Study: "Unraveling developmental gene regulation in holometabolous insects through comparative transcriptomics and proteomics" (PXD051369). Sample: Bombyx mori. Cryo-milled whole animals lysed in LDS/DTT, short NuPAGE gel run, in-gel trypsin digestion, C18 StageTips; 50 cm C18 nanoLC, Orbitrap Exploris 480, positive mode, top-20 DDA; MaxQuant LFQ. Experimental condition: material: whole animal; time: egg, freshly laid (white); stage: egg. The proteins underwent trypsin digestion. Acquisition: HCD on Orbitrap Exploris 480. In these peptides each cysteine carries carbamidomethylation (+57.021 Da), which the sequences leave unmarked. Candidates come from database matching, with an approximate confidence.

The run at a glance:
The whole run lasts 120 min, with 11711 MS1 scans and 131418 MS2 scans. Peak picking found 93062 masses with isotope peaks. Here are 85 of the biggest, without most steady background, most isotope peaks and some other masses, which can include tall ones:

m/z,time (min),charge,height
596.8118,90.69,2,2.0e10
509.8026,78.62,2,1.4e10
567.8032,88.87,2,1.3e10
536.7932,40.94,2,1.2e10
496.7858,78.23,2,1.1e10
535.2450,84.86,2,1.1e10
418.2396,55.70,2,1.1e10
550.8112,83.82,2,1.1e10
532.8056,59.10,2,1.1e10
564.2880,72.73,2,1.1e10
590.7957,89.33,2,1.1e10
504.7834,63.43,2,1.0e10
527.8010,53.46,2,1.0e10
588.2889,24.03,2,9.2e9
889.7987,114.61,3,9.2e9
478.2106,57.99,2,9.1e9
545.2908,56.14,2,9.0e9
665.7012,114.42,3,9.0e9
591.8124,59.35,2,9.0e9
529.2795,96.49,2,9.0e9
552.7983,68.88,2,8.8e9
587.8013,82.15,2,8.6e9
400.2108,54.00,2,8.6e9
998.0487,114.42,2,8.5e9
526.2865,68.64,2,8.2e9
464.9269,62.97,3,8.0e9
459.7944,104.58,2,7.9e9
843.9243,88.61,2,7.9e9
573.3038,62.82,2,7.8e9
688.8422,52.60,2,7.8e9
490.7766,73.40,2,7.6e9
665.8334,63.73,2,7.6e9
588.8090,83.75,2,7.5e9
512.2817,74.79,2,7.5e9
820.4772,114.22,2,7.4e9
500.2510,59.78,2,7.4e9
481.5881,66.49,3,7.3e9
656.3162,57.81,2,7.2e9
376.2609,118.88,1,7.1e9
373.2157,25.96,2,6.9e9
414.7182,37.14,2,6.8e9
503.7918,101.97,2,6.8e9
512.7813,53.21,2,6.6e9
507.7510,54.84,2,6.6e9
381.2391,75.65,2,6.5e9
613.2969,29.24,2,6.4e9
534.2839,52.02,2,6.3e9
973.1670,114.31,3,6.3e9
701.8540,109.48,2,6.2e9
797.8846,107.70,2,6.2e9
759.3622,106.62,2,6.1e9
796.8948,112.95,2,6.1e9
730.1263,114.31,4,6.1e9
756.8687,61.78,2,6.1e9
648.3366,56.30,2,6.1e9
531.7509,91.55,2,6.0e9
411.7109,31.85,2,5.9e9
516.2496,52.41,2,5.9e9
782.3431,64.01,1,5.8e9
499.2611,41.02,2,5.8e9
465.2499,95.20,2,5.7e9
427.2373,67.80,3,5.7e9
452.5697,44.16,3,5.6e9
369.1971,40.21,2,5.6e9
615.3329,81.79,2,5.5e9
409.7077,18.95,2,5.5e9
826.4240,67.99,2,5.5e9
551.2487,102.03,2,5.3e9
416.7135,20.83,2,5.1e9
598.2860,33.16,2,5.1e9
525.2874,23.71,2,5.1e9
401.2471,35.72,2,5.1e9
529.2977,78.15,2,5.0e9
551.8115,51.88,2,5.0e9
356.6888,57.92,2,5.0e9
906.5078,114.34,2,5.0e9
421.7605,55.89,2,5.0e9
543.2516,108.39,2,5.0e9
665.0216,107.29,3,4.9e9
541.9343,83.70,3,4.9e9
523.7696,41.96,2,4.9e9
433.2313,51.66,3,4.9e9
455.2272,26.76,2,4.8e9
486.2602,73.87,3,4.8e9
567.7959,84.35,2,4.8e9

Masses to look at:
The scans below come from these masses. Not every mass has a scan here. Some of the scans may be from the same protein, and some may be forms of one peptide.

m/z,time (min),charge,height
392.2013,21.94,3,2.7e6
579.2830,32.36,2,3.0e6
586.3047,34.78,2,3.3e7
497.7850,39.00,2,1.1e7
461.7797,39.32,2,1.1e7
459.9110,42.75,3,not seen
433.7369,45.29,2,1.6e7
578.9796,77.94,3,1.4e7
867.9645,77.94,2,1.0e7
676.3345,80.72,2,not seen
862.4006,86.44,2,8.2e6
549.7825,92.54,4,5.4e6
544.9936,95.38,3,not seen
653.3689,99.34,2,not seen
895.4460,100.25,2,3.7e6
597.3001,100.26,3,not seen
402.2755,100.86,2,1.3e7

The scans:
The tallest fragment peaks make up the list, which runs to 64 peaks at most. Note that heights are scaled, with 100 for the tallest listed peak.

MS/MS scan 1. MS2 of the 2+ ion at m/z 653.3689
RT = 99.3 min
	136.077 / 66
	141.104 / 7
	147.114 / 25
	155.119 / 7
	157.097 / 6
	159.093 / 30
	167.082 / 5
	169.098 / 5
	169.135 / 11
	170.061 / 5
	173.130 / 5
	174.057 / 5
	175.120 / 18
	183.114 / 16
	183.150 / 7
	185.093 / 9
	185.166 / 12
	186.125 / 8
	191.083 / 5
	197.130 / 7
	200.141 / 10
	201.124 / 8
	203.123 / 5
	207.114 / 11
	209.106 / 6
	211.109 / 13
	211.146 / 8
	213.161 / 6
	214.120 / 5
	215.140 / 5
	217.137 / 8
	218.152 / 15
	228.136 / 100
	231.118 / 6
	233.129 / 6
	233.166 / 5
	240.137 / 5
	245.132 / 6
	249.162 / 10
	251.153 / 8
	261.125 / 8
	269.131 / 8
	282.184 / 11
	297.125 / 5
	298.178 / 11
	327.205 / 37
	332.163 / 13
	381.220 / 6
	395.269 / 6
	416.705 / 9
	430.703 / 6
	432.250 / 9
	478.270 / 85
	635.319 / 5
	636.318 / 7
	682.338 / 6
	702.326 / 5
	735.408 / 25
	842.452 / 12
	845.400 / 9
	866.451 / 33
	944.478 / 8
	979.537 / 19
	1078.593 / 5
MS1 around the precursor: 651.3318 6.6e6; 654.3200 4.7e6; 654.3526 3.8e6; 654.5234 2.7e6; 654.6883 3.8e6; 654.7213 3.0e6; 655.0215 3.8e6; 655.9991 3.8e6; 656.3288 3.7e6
Peak annotations: Y immonium = 136.077, y1 = 147.114, internal IP-CO = 183.150, internal VL-CO = 185.166, internal NV-CO = 186.125, a2 = 200.141, y2-NH3 = 201.124, b2-NH3 = 211.109, internal IP = 211.146, internal VL = 213.161, internal NV = 214.120, internal LM-CO = 217.137, y2 = 218.152, b2 = 228.136, internal PY-CO = 233.129, internal LM = 245.132, internal PY = 261.125, internal SIP = 298.178, b3 = 327.205, internal PYA = 332.163, y3 = 381.220, y4 = 478.270, y7 = 735.408, y8 = 866.451, y9 = 979.537
Match: LNVLMGSIPYAK, confident
Source protein: Angiotensin-converting enzyme (A0A8R2LUS0)

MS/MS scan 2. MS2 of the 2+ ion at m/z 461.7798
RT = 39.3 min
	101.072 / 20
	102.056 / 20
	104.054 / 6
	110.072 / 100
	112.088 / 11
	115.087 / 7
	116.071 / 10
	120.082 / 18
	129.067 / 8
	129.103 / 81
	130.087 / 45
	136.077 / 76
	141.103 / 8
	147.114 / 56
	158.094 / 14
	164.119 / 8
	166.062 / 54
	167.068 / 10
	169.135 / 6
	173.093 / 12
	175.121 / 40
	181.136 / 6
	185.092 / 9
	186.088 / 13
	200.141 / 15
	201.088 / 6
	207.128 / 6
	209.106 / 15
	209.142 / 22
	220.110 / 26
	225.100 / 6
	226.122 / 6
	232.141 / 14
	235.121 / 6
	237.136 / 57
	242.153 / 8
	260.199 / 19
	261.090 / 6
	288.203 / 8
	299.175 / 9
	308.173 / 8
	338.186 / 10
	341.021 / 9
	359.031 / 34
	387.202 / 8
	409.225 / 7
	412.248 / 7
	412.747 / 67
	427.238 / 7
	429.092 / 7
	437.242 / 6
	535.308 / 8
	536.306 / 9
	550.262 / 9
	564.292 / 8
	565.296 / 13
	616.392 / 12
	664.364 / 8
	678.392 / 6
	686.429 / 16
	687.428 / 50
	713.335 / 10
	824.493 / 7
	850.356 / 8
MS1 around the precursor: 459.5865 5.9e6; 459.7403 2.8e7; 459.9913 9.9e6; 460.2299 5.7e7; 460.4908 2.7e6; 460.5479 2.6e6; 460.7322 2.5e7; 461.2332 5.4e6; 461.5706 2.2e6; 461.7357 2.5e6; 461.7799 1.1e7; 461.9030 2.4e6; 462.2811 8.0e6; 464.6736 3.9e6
Peak annotations: Q immonium = 101.072, H immonium = 110.072, y1-H2O = 129.103, y1-NH3 = 130.087, y1 = 147.114, a2 = 209.142, b2 = 237.136, y2 = 260.199, internal ANL = 299.175, b3 = 308.173, y7^2 = 412.248, b5 = 535.308, y6 = 686.429
Match: VHANLQLK, confident
Source protein: Angiotensin-converting enzyme (A0A8R2LUS0)

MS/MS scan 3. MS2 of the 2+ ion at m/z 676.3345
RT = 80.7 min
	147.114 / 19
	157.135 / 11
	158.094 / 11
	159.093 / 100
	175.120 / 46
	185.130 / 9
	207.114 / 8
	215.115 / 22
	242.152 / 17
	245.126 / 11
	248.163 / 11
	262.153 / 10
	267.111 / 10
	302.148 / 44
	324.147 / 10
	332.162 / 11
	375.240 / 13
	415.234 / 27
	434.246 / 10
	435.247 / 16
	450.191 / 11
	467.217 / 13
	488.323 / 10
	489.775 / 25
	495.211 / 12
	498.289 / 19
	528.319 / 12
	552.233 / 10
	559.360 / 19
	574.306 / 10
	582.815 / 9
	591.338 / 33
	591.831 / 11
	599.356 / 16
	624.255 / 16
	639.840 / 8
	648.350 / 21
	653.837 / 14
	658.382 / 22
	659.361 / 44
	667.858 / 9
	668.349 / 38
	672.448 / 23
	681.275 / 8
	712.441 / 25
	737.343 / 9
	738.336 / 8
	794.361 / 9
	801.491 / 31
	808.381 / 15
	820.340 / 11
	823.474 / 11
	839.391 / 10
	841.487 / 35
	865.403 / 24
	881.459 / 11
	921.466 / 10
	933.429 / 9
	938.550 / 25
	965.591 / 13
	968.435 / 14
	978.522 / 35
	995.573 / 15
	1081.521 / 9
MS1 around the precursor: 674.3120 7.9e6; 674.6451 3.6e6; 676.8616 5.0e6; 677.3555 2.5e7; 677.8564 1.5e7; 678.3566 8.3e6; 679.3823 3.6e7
Peak annotations: a2 = 157.135, y1-NH3 = 158.094, y1 = 175.120, b2 = 185.130, y8^2 = 467.217, y7 = 820.340, y8 = 933.429
Match: ALSFLNNDGNMR, fairly confident
Source protein: N-terminal kinase-like protein (101736470, A0A8R1WER7)

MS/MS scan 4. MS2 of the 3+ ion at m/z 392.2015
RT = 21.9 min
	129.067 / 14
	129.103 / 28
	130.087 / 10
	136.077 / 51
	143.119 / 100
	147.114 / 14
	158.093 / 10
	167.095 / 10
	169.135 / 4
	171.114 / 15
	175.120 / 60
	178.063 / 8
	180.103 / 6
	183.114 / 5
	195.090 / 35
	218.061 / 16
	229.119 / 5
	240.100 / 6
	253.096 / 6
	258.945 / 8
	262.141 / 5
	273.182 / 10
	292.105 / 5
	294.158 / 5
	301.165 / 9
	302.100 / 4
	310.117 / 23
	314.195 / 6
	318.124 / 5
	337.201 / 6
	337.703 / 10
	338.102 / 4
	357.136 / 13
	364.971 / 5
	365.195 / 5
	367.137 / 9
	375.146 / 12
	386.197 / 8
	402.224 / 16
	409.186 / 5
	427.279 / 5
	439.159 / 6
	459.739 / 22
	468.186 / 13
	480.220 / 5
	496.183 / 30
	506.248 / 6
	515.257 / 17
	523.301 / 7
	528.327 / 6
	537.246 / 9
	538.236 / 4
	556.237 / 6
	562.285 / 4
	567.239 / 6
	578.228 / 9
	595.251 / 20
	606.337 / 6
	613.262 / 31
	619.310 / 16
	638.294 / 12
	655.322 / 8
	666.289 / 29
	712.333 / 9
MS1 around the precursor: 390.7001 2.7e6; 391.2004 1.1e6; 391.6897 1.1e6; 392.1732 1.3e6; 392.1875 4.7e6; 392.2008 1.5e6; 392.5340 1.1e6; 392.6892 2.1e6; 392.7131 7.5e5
Peak annotations: y1-NH3 = 158.093, y1 = 175.120, b2-NH3 = 240.100, y4^2 = 273.182, y2-NH3 = 314.195, y5^2 = 337.703, p-H2O^3 = 386.197, y6^2 = 402.224, y3-NH3 = 427.279, y7^2 = 459.739, y8-NH3^2 = 515.257, y4-NH3 = 528.327
Match: QQDEETLRR, fairly confident
Source protein: Angiotensin-converting enzyme (A0A8R2LUS0)

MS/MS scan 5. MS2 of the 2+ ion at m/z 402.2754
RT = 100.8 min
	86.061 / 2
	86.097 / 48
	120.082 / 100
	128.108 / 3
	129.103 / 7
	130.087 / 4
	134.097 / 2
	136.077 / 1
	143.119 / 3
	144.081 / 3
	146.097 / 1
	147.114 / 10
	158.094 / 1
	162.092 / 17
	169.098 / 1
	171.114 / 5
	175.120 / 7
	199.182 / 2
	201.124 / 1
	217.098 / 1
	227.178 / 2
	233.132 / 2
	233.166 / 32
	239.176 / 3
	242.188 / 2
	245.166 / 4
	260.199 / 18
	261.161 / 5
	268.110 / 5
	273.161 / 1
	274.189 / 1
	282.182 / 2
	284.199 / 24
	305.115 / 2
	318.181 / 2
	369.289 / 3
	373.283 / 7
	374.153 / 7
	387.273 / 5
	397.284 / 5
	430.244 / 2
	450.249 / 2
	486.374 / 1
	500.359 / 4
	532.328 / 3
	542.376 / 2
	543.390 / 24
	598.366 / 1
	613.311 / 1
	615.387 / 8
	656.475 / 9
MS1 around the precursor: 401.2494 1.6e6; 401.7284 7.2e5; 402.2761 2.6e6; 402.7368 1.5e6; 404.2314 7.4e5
Peak annotations: L/I immonium = 86.097, F immonium = 120.082, y1-H2O = 129.103, y1-NH3 = 130.087, internal LG-CO = 143.119, y1 = 147.114, internal LG = 171.114, internal II-CO = 199.182, internal II = 227.178, a2 = 233.166, y2-H2O = 242.188, y2 = 260.199, b2 = 261.161, internal LGI = 284.199, b3 = 318.181, y3 = 373.283, internal LGII = 397.284, y5 = 543.390, y6 = 656.475
Match: FLGIILK, confident
Source protein: Angiotensin-converting enzyme (A0A8R2LUS0)

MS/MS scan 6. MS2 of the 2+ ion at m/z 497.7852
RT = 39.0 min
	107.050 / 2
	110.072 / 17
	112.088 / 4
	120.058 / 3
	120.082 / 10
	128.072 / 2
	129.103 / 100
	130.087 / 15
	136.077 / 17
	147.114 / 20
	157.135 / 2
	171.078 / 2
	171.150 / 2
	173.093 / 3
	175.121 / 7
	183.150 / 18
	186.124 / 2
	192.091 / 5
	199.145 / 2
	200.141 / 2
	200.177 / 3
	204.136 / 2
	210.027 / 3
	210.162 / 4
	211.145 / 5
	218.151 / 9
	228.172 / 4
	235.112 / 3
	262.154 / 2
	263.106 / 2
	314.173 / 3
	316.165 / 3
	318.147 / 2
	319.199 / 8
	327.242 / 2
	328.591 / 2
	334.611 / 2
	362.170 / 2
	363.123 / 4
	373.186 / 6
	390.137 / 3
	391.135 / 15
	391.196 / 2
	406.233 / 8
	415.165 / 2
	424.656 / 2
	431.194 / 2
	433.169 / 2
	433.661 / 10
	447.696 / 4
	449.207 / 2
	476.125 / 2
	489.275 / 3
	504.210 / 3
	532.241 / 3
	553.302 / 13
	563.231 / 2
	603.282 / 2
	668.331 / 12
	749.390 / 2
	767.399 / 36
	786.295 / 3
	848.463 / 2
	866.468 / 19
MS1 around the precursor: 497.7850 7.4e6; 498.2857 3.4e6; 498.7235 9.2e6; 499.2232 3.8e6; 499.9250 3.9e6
Peak annotations: F immonium = 120.082, y1-H2O = 129.103, y1-NH3 = 130.087, y1 = 147.114, y2-H2O = 200.141, a2 = 200.177, b2-H2O = 210.162, b2-NH3 = 211.145, y2 = 218.151, b2 = 228.172, internal VVD = 314.173, y3 = 319.199, b3 = 327.242, y4 = 406.233, internal VDFS = 449.207, p-NH3^2 = 489.275, y5 = 553.302, y6 = 668.331, y7-H2O = 749.390, y7 = 767.399, b8 = 848.463, y8 = 866.468
Match: KVVDFSTAK, confident
Source protein: Rab1 protein (rabB, O16143)

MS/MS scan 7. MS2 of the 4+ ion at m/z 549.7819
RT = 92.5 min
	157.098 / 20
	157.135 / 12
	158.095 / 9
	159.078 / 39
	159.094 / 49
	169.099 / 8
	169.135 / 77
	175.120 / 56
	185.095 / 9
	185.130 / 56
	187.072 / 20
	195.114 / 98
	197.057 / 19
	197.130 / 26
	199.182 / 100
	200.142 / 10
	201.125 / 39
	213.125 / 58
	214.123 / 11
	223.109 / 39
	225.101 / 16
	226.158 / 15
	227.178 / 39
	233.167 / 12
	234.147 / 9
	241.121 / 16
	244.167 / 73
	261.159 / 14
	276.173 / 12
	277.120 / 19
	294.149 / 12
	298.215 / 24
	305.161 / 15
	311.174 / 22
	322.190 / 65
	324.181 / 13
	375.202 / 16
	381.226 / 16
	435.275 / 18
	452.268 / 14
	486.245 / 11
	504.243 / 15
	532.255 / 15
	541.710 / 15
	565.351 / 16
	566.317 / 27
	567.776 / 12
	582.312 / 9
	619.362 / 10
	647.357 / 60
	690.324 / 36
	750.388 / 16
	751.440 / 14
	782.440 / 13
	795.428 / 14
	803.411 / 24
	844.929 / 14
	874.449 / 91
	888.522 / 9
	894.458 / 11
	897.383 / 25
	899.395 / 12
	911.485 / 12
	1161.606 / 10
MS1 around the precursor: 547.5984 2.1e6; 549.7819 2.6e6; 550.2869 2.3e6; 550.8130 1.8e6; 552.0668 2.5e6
Peak annotations: no ion series assigned
Match: no reliable match

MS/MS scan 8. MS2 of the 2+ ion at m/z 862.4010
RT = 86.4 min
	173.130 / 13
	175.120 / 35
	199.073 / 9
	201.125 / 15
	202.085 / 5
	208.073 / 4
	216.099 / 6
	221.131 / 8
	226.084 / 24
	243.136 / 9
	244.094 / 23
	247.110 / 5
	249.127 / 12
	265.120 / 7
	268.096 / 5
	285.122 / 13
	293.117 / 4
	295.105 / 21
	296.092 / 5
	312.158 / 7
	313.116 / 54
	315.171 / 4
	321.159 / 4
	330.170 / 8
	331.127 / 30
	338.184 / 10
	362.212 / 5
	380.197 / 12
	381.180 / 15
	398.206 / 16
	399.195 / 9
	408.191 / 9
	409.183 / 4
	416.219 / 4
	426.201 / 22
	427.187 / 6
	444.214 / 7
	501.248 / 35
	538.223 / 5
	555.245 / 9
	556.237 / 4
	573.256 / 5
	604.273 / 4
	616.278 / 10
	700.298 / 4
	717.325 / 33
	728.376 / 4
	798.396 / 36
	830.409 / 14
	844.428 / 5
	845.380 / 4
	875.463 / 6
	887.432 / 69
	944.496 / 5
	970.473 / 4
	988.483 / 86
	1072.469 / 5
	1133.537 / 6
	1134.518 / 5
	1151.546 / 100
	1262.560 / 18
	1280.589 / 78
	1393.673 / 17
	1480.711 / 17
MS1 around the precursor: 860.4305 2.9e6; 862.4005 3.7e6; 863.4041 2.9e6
Peak annotations: internal SL-CO = 173.130, y1 = 175.120, internal SL = 201.125, internal NS = 202.085, a2 = 216.099, b2-H2O = 226.084, internal LE = 243.136, b2 = 244.094, internal YT-H2O = 247.110, internal YT = 265.120, internal EY = 293.117, internal SLE-H2O = 312.158, b3-H2O = 313.116, internal NSL = 315.171, y2-NH3 = 321.159, internal SLE = 330.170, b3 = 331.127, y2 = 338.184, a4 = 416.219, b4-H2O = 426.201, b4-NH3 = 427.187, b4 = 444.214, y3 = 501.248, b5-H2O = 555.245, b5 = 573.256, y4 = 616.278, y5-NH3 = 700.298, y5 = 717.325, y6 = 830.409, y7 = 887.432, y8-H2O = 970.473, y8 = 988.483, y9-H2O = 1133.537, y9-NH3 = 1134.518, y9 = 1151.546, y10 = 1280.589, y11 = 1393.673, y12 = 1480.711
Match: ENSLEYTGITDYYR, confident
Source protein: Angiotensin-converting enzyme (A0A8R2LUS0)

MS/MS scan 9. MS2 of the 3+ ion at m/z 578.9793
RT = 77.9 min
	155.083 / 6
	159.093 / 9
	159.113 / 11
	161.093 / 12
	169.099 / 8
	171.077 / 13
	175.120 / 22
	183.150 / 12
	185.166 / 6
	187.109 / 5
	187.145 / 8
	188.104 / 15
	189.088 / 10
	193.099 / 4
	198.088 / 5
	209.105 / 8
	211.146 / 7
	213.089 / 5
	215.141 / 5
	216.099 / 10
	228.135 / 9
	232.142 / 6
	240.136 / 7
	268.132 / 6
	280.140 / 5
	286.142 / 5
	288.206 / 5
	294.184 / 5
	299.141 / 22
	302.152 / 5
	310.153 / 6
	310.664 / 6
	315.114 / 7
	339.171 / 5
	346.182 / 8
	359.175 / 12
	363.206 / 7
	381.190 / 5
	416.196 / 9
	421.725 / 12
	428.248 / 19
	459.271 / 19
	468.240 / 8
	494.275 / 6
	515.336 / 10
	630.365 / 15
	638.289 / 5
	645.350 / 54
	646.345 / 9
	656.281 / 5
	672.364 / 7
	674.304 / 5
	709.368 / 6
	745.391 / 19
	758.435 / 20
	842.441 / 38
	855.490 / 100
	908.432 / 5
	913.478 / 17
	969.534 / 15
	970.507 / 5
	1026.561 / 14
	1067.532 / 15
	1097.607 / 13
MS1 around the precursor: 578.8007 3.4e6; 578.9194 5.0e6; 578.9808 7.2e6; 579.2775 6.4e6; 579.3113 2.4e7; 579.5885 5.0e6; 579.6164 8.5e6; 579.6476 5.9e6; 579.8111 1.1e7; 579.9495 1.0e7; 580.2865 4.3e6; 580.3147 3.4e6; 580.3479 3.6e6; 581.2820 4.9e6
Peak annotations: y1 = 175.120, a2 = 188.104, b2-H2O = 198.088, b2 = 216.099, internal AHA = 280.140, y2 = 288.206, internal TAH = 310.153, b6-H2O^2 = 310.664, b7-H2O^2 = 346.182, internal TAHA = 381.190, y7^2 = 421.725, y4 = 515.336, y5 = 630.365, b7 = 709.368, y6 = 745.391, y7 = 842.441, y8 = 913.478, y9 = 1026.561, y10 = 1097.607
Match: NTLTAHALAPDDNILR, confident
Source protein: Angiotensin-converting enzyme (A0A8R2LUS0)
Probable second peptide in the scan: TSNPLWNAVR (2+), giving b2 = 189.088, y4 = 459.271, y5 = 645.350, y6 = 758.435, y7 = 855.490, y8 = 969.534

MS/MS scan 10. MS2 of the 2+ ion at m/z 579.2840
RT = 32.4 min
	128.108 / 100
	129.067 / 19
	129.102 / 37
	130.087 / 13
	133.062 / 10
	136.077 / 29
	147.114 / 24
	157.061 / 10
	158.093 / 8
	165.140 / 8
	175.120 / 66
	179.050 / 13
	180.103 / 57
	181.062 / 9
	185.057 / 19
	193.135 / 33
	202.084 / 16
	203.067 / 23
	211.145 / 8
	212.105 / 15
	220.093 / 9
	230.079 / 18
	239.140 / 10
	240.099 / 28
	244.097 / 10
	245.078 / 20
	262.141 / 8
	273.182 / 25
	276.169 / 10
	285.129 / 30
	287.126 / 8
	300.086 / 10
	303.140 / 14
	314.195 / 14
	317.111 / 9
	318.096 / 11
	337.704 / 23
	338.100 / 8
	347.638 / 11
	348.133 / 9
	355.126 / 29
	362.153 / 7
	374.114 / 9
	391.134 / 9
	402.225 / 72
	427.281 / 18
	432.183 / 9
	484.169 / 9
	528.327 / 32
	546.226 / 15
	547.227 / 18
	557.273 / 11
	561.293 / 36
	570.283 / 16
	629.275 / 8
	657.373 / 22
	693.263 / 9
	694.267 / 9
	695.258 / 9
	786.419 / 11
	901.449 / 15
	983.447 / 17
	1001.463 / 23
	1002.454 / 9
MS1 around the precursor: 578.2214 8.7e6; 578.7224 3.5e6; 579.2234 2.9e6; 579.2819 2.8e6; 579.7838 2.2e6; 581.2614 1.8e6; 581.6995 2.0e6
Relative to scan 4, the neutral mass is about 17.03 Da lighter. The peaks in common include that scan's y1, y4^2, y5^2 and y6^2.
Peak annotations: y1-NH3 = 158.093, y1 = 175.120, a2 = 212.105, b2 = 240.099, y4^2 = 273.182, y2-NH3 = 314.195, y5^2 = 337.704, b3-NH3 = 338.100, b3 = 355.126, y6^2 = 402.225, y3-NH3 = 427.281, b4 = 484.169, y4-NH3 = 528.327, p-H2O^2 = 570.283, y5-NH3 = 657.373, y6-NH3 = 786.419, y7-NH3 = 901.449, b8 = 983.447
Match: [Gln->pyro-Glu]-QQDEETLRR, fairly confident
Source protein: Angiotensin-converting enzyme (A0A8R2LUS0)

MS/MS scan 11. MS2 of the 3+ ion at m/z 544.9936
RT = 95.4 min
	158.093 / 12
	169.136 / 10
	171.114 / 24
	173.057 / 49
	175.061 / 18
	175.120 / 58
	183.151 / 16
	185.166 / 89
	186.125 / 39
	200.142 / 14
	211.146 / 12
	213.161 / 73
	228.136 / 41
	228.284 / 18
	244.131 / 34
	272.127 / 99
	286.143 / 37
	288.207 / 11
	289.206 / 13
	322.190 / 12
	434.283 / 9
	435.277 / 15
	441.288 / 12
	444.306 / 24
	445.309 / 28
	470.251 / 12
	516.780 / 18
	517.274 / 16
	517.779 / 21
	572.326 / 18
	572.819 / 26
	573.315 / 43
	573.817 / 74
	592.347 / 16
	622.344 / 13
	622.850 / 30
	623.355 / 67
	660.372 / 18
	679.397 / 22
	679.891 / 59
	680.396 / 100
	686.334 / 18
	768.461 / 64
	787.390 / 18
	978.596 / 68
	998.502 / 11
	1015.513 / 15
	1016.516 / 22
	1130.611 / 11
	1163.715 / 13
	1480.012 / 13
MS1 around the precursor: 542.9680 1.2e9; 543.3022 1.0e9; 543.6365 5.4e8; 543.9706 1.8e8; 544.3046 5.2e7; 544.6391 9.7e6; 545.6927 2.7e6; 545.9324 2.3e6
Peak annotations: y1-NH3 = 158.093, b2 = 171.114, y1 = 175.120, b3 = 286.143, y2 = 322.190, y3 = 435.277, y4 = 572.326, y6 = 768.461, y8 = 978.596, y10 = 1163.715
Match: GLDAIGKPLPVHLFR, confident
Source protein: Angiotensin-converting enzyme (A0A8R2LUS0)

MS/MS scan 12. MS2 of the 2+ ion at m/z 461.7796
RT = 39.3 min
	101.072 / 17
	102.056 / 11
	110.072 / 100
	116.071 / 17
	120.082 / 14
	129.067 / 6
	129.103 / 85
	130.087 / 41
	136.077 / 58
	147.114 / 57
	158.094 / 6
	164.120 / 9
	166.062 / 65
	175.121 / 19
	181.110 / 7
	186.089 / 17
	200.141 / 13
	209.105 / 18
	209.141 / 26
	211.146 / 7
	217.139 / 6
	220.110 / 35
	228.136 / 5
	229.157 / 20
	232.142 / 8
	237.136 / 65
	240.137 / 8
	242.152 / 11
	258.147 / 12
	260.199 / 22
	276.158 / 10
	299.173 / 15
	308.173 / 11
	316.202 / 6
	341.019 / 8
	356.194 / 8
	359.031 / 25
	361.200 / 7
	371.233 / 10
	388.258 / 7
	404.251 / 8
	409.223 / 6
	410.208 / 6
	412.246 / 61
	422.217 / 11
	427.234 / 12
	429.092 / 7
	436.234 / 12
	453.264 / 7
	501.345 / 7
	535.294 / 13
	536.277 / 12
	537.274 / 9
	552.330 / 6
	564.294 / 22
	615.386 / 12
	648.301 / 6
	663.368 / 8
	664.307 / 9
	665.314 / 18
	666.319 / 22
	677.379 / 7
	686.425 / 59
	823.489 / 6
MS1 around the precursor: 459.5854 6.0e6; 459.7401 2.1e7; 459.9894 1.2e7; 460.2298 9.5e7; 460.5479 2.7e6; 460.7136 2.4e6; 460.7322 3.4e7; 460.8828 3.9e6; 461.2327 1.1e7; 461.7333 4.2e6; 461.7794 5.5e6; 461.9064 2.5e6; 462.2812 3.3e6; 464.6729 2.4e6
The same precursor as scan 2 and at about the same time. The peaks in common include that scan's b2, b3, y1, y2, y6 and y7^2.
Peak annotations: Q immonium = 101.072, H immonium = 110.072, y1-H2O = 129.103, y1-NH3 = 130.087, y1 = 147.114, internal AN-CO = 158.094, internal HA-CO = 181.110, internal AN = 186.089, internal NL-CO = 200.141, internal HA = 209.105, a2 = 209.141, internal NL = 228.136, b2 = 237.136, internal LQ = 242.152, y2 = 260.199, internal ANL = 299.173, b3 = 308.173, internal NLQ = 356.194, y3-NH3 = 371.233, y3 = 388.258, y7^2 = 412.246, b4 = 422.217, internal ANLQ = 427.234, internal HANL = 436.234, p-NH3^2 = 453.264, y4 = 501.345, y5 = 615.386, b6 = 663.368, y6 = 686.425, y7 = 823.489
Match: VHANLQLK, confident
Source protein: Angiotensin-converting enzyme (A0A8R2LUS0)

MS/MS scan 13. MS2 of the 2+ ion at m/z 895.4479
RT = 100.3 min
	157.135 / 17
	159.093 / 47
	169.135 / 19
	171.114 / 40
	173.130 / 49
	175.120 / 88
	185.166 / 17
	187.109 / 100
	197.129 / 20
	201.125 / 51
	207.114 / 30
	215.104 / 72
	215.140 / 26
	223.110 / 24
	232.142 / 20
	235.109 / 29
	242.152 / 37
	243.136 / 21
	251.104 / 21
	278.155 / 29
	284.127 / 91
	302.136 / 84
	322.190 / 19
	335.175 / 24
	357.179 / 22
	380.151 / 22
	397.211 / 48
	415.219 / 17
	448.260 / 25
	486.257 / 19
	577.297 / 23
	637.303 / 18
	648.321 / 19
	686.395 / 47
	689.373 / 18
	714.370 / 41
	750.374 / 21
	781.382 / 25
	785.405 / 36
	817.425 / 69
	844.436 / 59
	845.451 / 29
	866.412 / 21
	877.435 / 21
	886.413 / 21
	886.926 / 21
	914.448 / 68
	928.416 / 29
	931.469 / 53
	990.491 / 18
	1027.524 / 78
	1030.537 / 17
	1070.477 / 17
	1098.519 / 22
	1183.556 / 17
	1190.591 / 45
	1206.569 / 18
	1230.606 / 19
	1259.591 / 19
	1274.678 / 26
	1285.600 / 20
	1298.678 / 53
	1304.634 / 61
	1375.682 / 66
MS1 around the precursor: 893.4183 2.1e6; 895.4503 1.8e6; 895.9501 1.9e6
Peak annotations: internal AV = 171.114, internal SL-CO = 173.130, a2 = 187.109, internal SL = 201.125, b2 = 215.104, internal IE-CO = 215.140, internal IE = 243.136, y2 = 278.155, b3-H2O = 284.127, b3 = 302.136, b4-H2O = 397.211, b4 = 415.219, y4 = 448.260, b5 = 486.257, y5 = 577.297, y6 = 714.370, y7 = 785.405, p-NH3^2 = 886.926, y8 = 914.448, y9 = 1027.524, y10 = 1190.591, y11 = 1304.634, y12 = 1375.682
Match: DVSLANYIEAHEAVMK, confident
Source protein: Angiotensin-converting enzyme (A0A8R2LUS0)

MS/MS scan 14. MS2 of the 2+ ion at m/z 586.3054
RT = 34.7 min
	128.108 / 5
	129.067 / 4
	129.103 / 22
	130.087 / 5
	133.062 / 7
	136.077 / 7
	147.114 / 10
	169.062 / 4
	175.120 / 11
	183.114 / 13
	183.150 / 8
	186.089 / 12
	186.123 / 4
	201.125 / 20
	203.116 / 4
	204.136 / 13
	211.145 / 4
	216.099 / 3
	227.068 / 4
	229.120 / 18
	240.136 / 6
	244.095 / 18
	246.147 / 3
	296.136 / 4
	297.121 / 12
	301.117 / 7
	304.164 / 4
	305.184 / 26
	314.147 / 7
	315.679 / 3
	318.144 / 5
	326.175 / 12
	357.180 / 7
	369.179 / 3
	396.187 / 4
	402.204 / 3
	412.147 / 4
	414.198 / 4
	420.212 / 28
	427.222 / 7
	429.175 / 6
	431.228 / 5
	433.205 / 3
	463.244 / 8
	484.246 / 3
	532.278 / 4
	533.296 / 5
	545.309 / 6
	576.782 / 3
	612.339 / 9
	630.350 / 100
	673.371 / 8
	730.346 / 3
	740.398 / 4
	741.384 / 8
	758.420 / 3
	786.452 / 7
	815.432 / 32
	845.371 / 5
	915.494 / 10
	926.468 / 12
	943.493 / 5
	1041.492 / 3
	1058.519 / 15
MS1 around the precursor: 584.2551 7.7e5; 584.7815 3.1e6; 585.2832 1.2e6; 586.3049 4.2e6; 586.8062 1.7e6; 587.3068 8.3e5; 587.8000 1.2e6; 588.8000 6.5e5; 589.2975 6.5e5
Peak annotations: y1-H2O = 129.103, y1-NH3 = 130.087, y1 = 147.114, internal PI-CO = 183.150, internal QG = 186.089, y2-H2O = 186.123, a2 = 201.125, y2 = 204.136, internal PI = 211.145, internal DQ-CO = 216.099, b2 = 229.120, internal DQ = 244.095, internal DQG = 301.117, y3 = 305.184, internal QGQ = 314.147, y6^2 = 315.679, internal PID = 326.175, b3 = 357.180, b4-H2O = 396.187, y4-H2O = 402.204, b4 = 414.198, y4 = 420.212, internal PIDT = 427.222, internal DQGQ = 429.175, y9-H2O^2 = 463.244, internal PIDTG = 484.246, y5 = 533.296, y6-H2O = 612.339, y6 = 630.350, y7-H2O = 740.398, y7-NH3 = 741.384, y8 = 815.432, y9-NH3 = 926.468, y9 = 943.493, y10-NH3 = 1041.492, y10 = 1058.519
Match: IDQGQPIDTGK, confident
Source protein: Rab1 protein (rabB, O16143)

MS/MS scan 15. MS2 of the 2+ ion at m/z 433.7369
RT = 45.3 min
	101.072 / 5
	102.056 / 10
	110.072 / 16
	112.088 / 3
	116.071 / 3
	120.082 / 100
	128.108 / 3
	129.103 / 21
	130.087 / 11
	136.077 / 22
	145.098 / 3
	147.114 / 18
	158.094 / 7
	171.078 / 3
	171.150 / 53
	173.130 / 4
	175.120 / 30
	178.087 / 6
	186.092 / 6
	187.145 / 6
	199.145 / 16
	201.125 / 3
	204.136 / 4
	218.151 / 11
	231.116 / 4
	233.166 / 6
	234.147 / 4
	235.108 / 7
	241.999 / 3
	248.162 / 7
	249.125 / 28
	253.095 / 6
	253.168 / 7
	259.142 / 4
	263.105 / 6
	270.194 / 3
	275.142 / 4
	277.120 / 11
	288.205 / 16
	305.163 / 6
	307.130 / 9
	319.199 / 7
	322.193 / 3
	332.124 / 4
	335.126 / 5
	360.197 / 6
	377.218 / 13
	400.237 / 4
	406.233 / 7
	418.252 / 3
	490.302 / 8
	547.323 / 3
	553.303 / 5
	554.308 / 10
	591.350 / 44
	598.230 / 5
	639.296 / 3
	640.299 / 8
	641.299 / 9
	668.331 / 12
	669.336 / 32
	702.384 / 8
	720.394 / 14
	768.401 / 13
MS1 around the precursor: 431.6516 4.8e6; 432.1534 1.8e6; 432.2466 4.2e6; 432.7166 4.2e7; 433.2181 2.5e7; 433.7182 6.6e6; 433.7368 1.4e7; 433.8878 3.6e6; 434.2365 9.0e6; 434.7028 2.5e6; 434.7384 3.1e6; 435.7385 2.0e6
Relative to scan 6, this peptide measures about 128.10 Da lighter. Recurring here: that scan's y1, y2, y3, y4, y5 and y6. Shifted by that mass: that scan's b3 to 199.145 (b2 here).
Peak annotations: F immonium = 120.082, y1-H2O = 129.103, y1-NH3 = 130.087, y1 = 147.114, a2 = 171.150, b2 = 199.145, y2-NH3 = 201.125, y2 = 218.151, y3 = 319.199, y4 = 406.233, y5 = 553.303, y6 = 668.331
Match: VVDFSTAK, confident
Source protein: Rab1 protein (rabB, O16143)

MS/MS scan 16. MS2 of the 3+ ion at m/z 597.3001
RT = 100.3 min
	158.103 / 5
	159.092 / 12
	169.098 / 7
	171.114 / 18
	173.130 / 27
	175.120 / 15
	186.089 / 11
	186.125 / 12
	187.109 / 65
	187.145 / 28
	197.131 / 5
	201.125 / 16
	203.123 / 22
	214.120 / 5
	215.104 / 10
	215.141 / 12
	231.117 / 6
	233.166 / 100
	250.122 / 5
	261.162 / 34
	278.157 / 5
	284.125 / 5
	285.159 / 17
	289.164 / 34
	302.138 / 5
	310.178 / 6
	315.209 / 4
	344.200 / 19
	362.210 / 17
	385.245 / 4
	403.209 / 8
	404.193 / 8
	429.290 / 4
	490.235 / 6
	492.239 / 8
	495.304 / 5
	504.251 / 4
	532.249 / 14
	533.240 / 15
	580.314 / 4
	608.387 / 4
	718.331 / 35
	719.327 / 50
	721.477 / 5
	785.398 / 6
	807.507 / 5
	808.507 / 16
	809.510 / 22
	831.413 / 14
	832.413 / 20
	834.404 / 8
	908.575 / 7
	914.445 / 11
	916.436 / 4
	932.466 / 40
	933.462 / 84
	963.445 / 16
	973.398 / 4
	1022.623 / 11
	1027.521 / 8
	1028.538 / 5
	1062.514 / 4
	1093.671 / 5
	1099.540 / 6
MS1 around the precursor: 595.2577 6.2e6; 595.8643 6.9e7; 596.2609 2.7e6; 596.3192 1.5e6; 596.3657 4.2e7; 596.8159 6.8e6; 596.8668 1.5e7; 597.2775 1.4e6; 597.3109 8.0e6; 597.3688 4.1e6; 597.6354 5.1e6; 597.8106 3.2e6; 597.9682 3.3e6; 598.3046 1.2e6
The same neutral mass as scan 13, in a different charge state and at about the same time. Recurring here: that scan's b2, b3, y2, y7, y8 and y9.
Peak annotations: a2 = 187.109, b2 = 215.104, y2 = 278.157, b3-H2O = 284.125, b3 = 302.138, y7 = 785.398, y8 = 914.445, y9 = 1027.521
Match: DVSLANYIEAHEAVMK, fairly confident
Source protein: Angiotensin-converting enzyme (A0A8R2LUS0)
Probable second peptide in the scan: FITLWENNR (2+), giving y1 = 175.120, b2 = 261.162, y2 = 289.164, b3 = 362.210, y3 = 403.209, y4 = 532.249, y5 = 718.331, y6 = 831.413, y7 = 932.466

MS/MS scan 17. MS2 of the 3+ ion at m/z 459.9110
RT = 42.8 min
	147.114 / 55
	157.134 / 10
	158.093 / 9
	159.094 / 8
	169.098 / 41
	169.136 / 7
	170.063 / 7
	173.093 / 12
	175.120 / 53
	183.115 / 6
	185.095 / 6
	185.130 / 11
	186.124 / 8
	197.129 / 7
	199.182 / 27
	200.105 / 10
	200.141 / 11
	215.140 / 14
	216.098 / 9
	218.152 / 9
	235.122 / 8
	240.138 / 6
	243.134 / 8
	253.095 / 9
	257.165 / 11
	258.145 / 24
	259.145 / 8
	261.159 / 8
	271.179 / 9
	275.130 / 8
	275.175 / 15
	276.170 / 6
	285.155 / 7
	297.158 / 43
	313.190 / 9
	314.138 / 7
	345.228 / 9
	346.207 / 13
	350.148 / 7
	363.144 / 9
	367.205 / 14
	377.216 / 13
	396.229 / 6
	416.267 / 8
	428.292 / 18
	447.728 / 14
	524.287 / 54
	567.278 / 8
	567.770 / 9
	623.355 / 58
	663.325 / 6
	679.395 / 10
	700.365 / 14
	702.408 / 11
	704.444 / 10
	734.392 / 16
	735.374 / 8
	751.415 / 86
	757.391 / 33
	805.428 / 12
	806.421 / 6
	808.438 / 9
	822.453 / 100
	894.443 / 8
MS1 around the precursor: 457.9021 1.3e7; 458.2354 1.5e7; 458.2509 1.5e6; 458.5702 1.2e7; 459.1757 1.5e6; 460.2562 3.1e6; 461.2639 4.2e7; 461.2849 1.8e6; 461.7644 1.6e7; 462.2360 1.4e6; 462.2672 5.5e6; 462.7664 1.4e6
Peak annotations: y1-NH3 = 158.093, y1 = 175.120, a2 = 199.182, y3 = 345.228, y8^2 = 447.728, y10-H2O^2 = 567.278, y10-NH3^2 = 567.770, y6 = 700.365, y7 = 757.391, y8 = 894.443
Match: LLQEHGPEEVAR, fairly confident
Source protein: von Willebrand factor A domain-containing protein 8 (A0A8R2LWI2)

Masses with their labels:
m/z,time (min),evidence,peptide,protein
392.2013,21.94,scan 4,QQDEETLRR,Angiotensin-converting enzyme (A0A8R2LUS0)
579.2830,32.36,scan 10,[Gln->pyro-Glu]-QQDEETLRR,Angiotensin-converting enzyme (A0A8R2LUS0)
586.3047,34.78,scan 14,IDQGQPIDTGK,rabB
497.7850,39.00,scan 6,KVVDFSTAK,rabB
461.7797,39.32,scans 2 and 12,VHANLQLK,Angiotensin-converting enzyme (A0A8R2LUS0)
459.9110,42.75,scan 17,LLQEHGPEEVAR,von Willebrand factor A domain-containing protein 8 (A0A8R2LWI2)
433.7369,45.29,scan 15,VVDFSTAK,rabB
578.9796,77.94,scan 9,NTLTAHALAPDDNILR,Angiotensin-converting enzyme (A0A8R2LUS0)
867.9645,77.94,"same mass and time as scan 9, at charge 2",NTLTAHALAPDDNILR,Angiotensin-converting enzyme (A0A8R2LUS0)
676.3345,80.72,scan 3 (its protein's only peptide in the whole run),ALSFLNNDGNMR,N-terminal kinase-like protein (A0A8R1WER7) (rests on one peptide)
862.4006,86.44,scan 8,ENSLEYTGITDYYR,Angiotensin-converting enzyme (A0A8R2LUS0)
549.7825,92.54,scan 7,no label,-
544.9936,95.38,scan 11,GLDAIGKPLPVHLFR,Angiotensin-converting enzyme (A0A8R2LUS0)
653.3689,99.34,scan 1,LNVLMGSIPYAK,Angiotensin-converting enzyme (A0A8R2LUS0)
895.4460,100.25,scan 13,DVSLANYIEAHEAVMK,Angiotensin-converting enzyme (A0A8R2LUS0)
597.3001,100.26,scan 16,DVSLANYIEAHEAVMK,Angiotensin-converting enzyme (A0A8R2LUS0)
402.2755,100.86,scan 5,FLGIILK,Angiotensin-converting enzyme (A0A8R2LUS0)

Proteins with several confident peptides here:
- Scans 1, 2, 4, 5, 8, 9, 10, 11, 12, 13 and 16: 8 peptides of Angiotensin-converting enzyme (A0A8R2LUS0). These scans cover residues 88-103, 162-170, 246-260, 285-292, 349-364, 453-464, 502-508 and 561-574 of its 718 residues.
- Scans 6, 14 and 15: 3 peptides of Rab1 protein (rabB, O16143). These scans cover residues 129-137 and 188-198 of its 202 residues.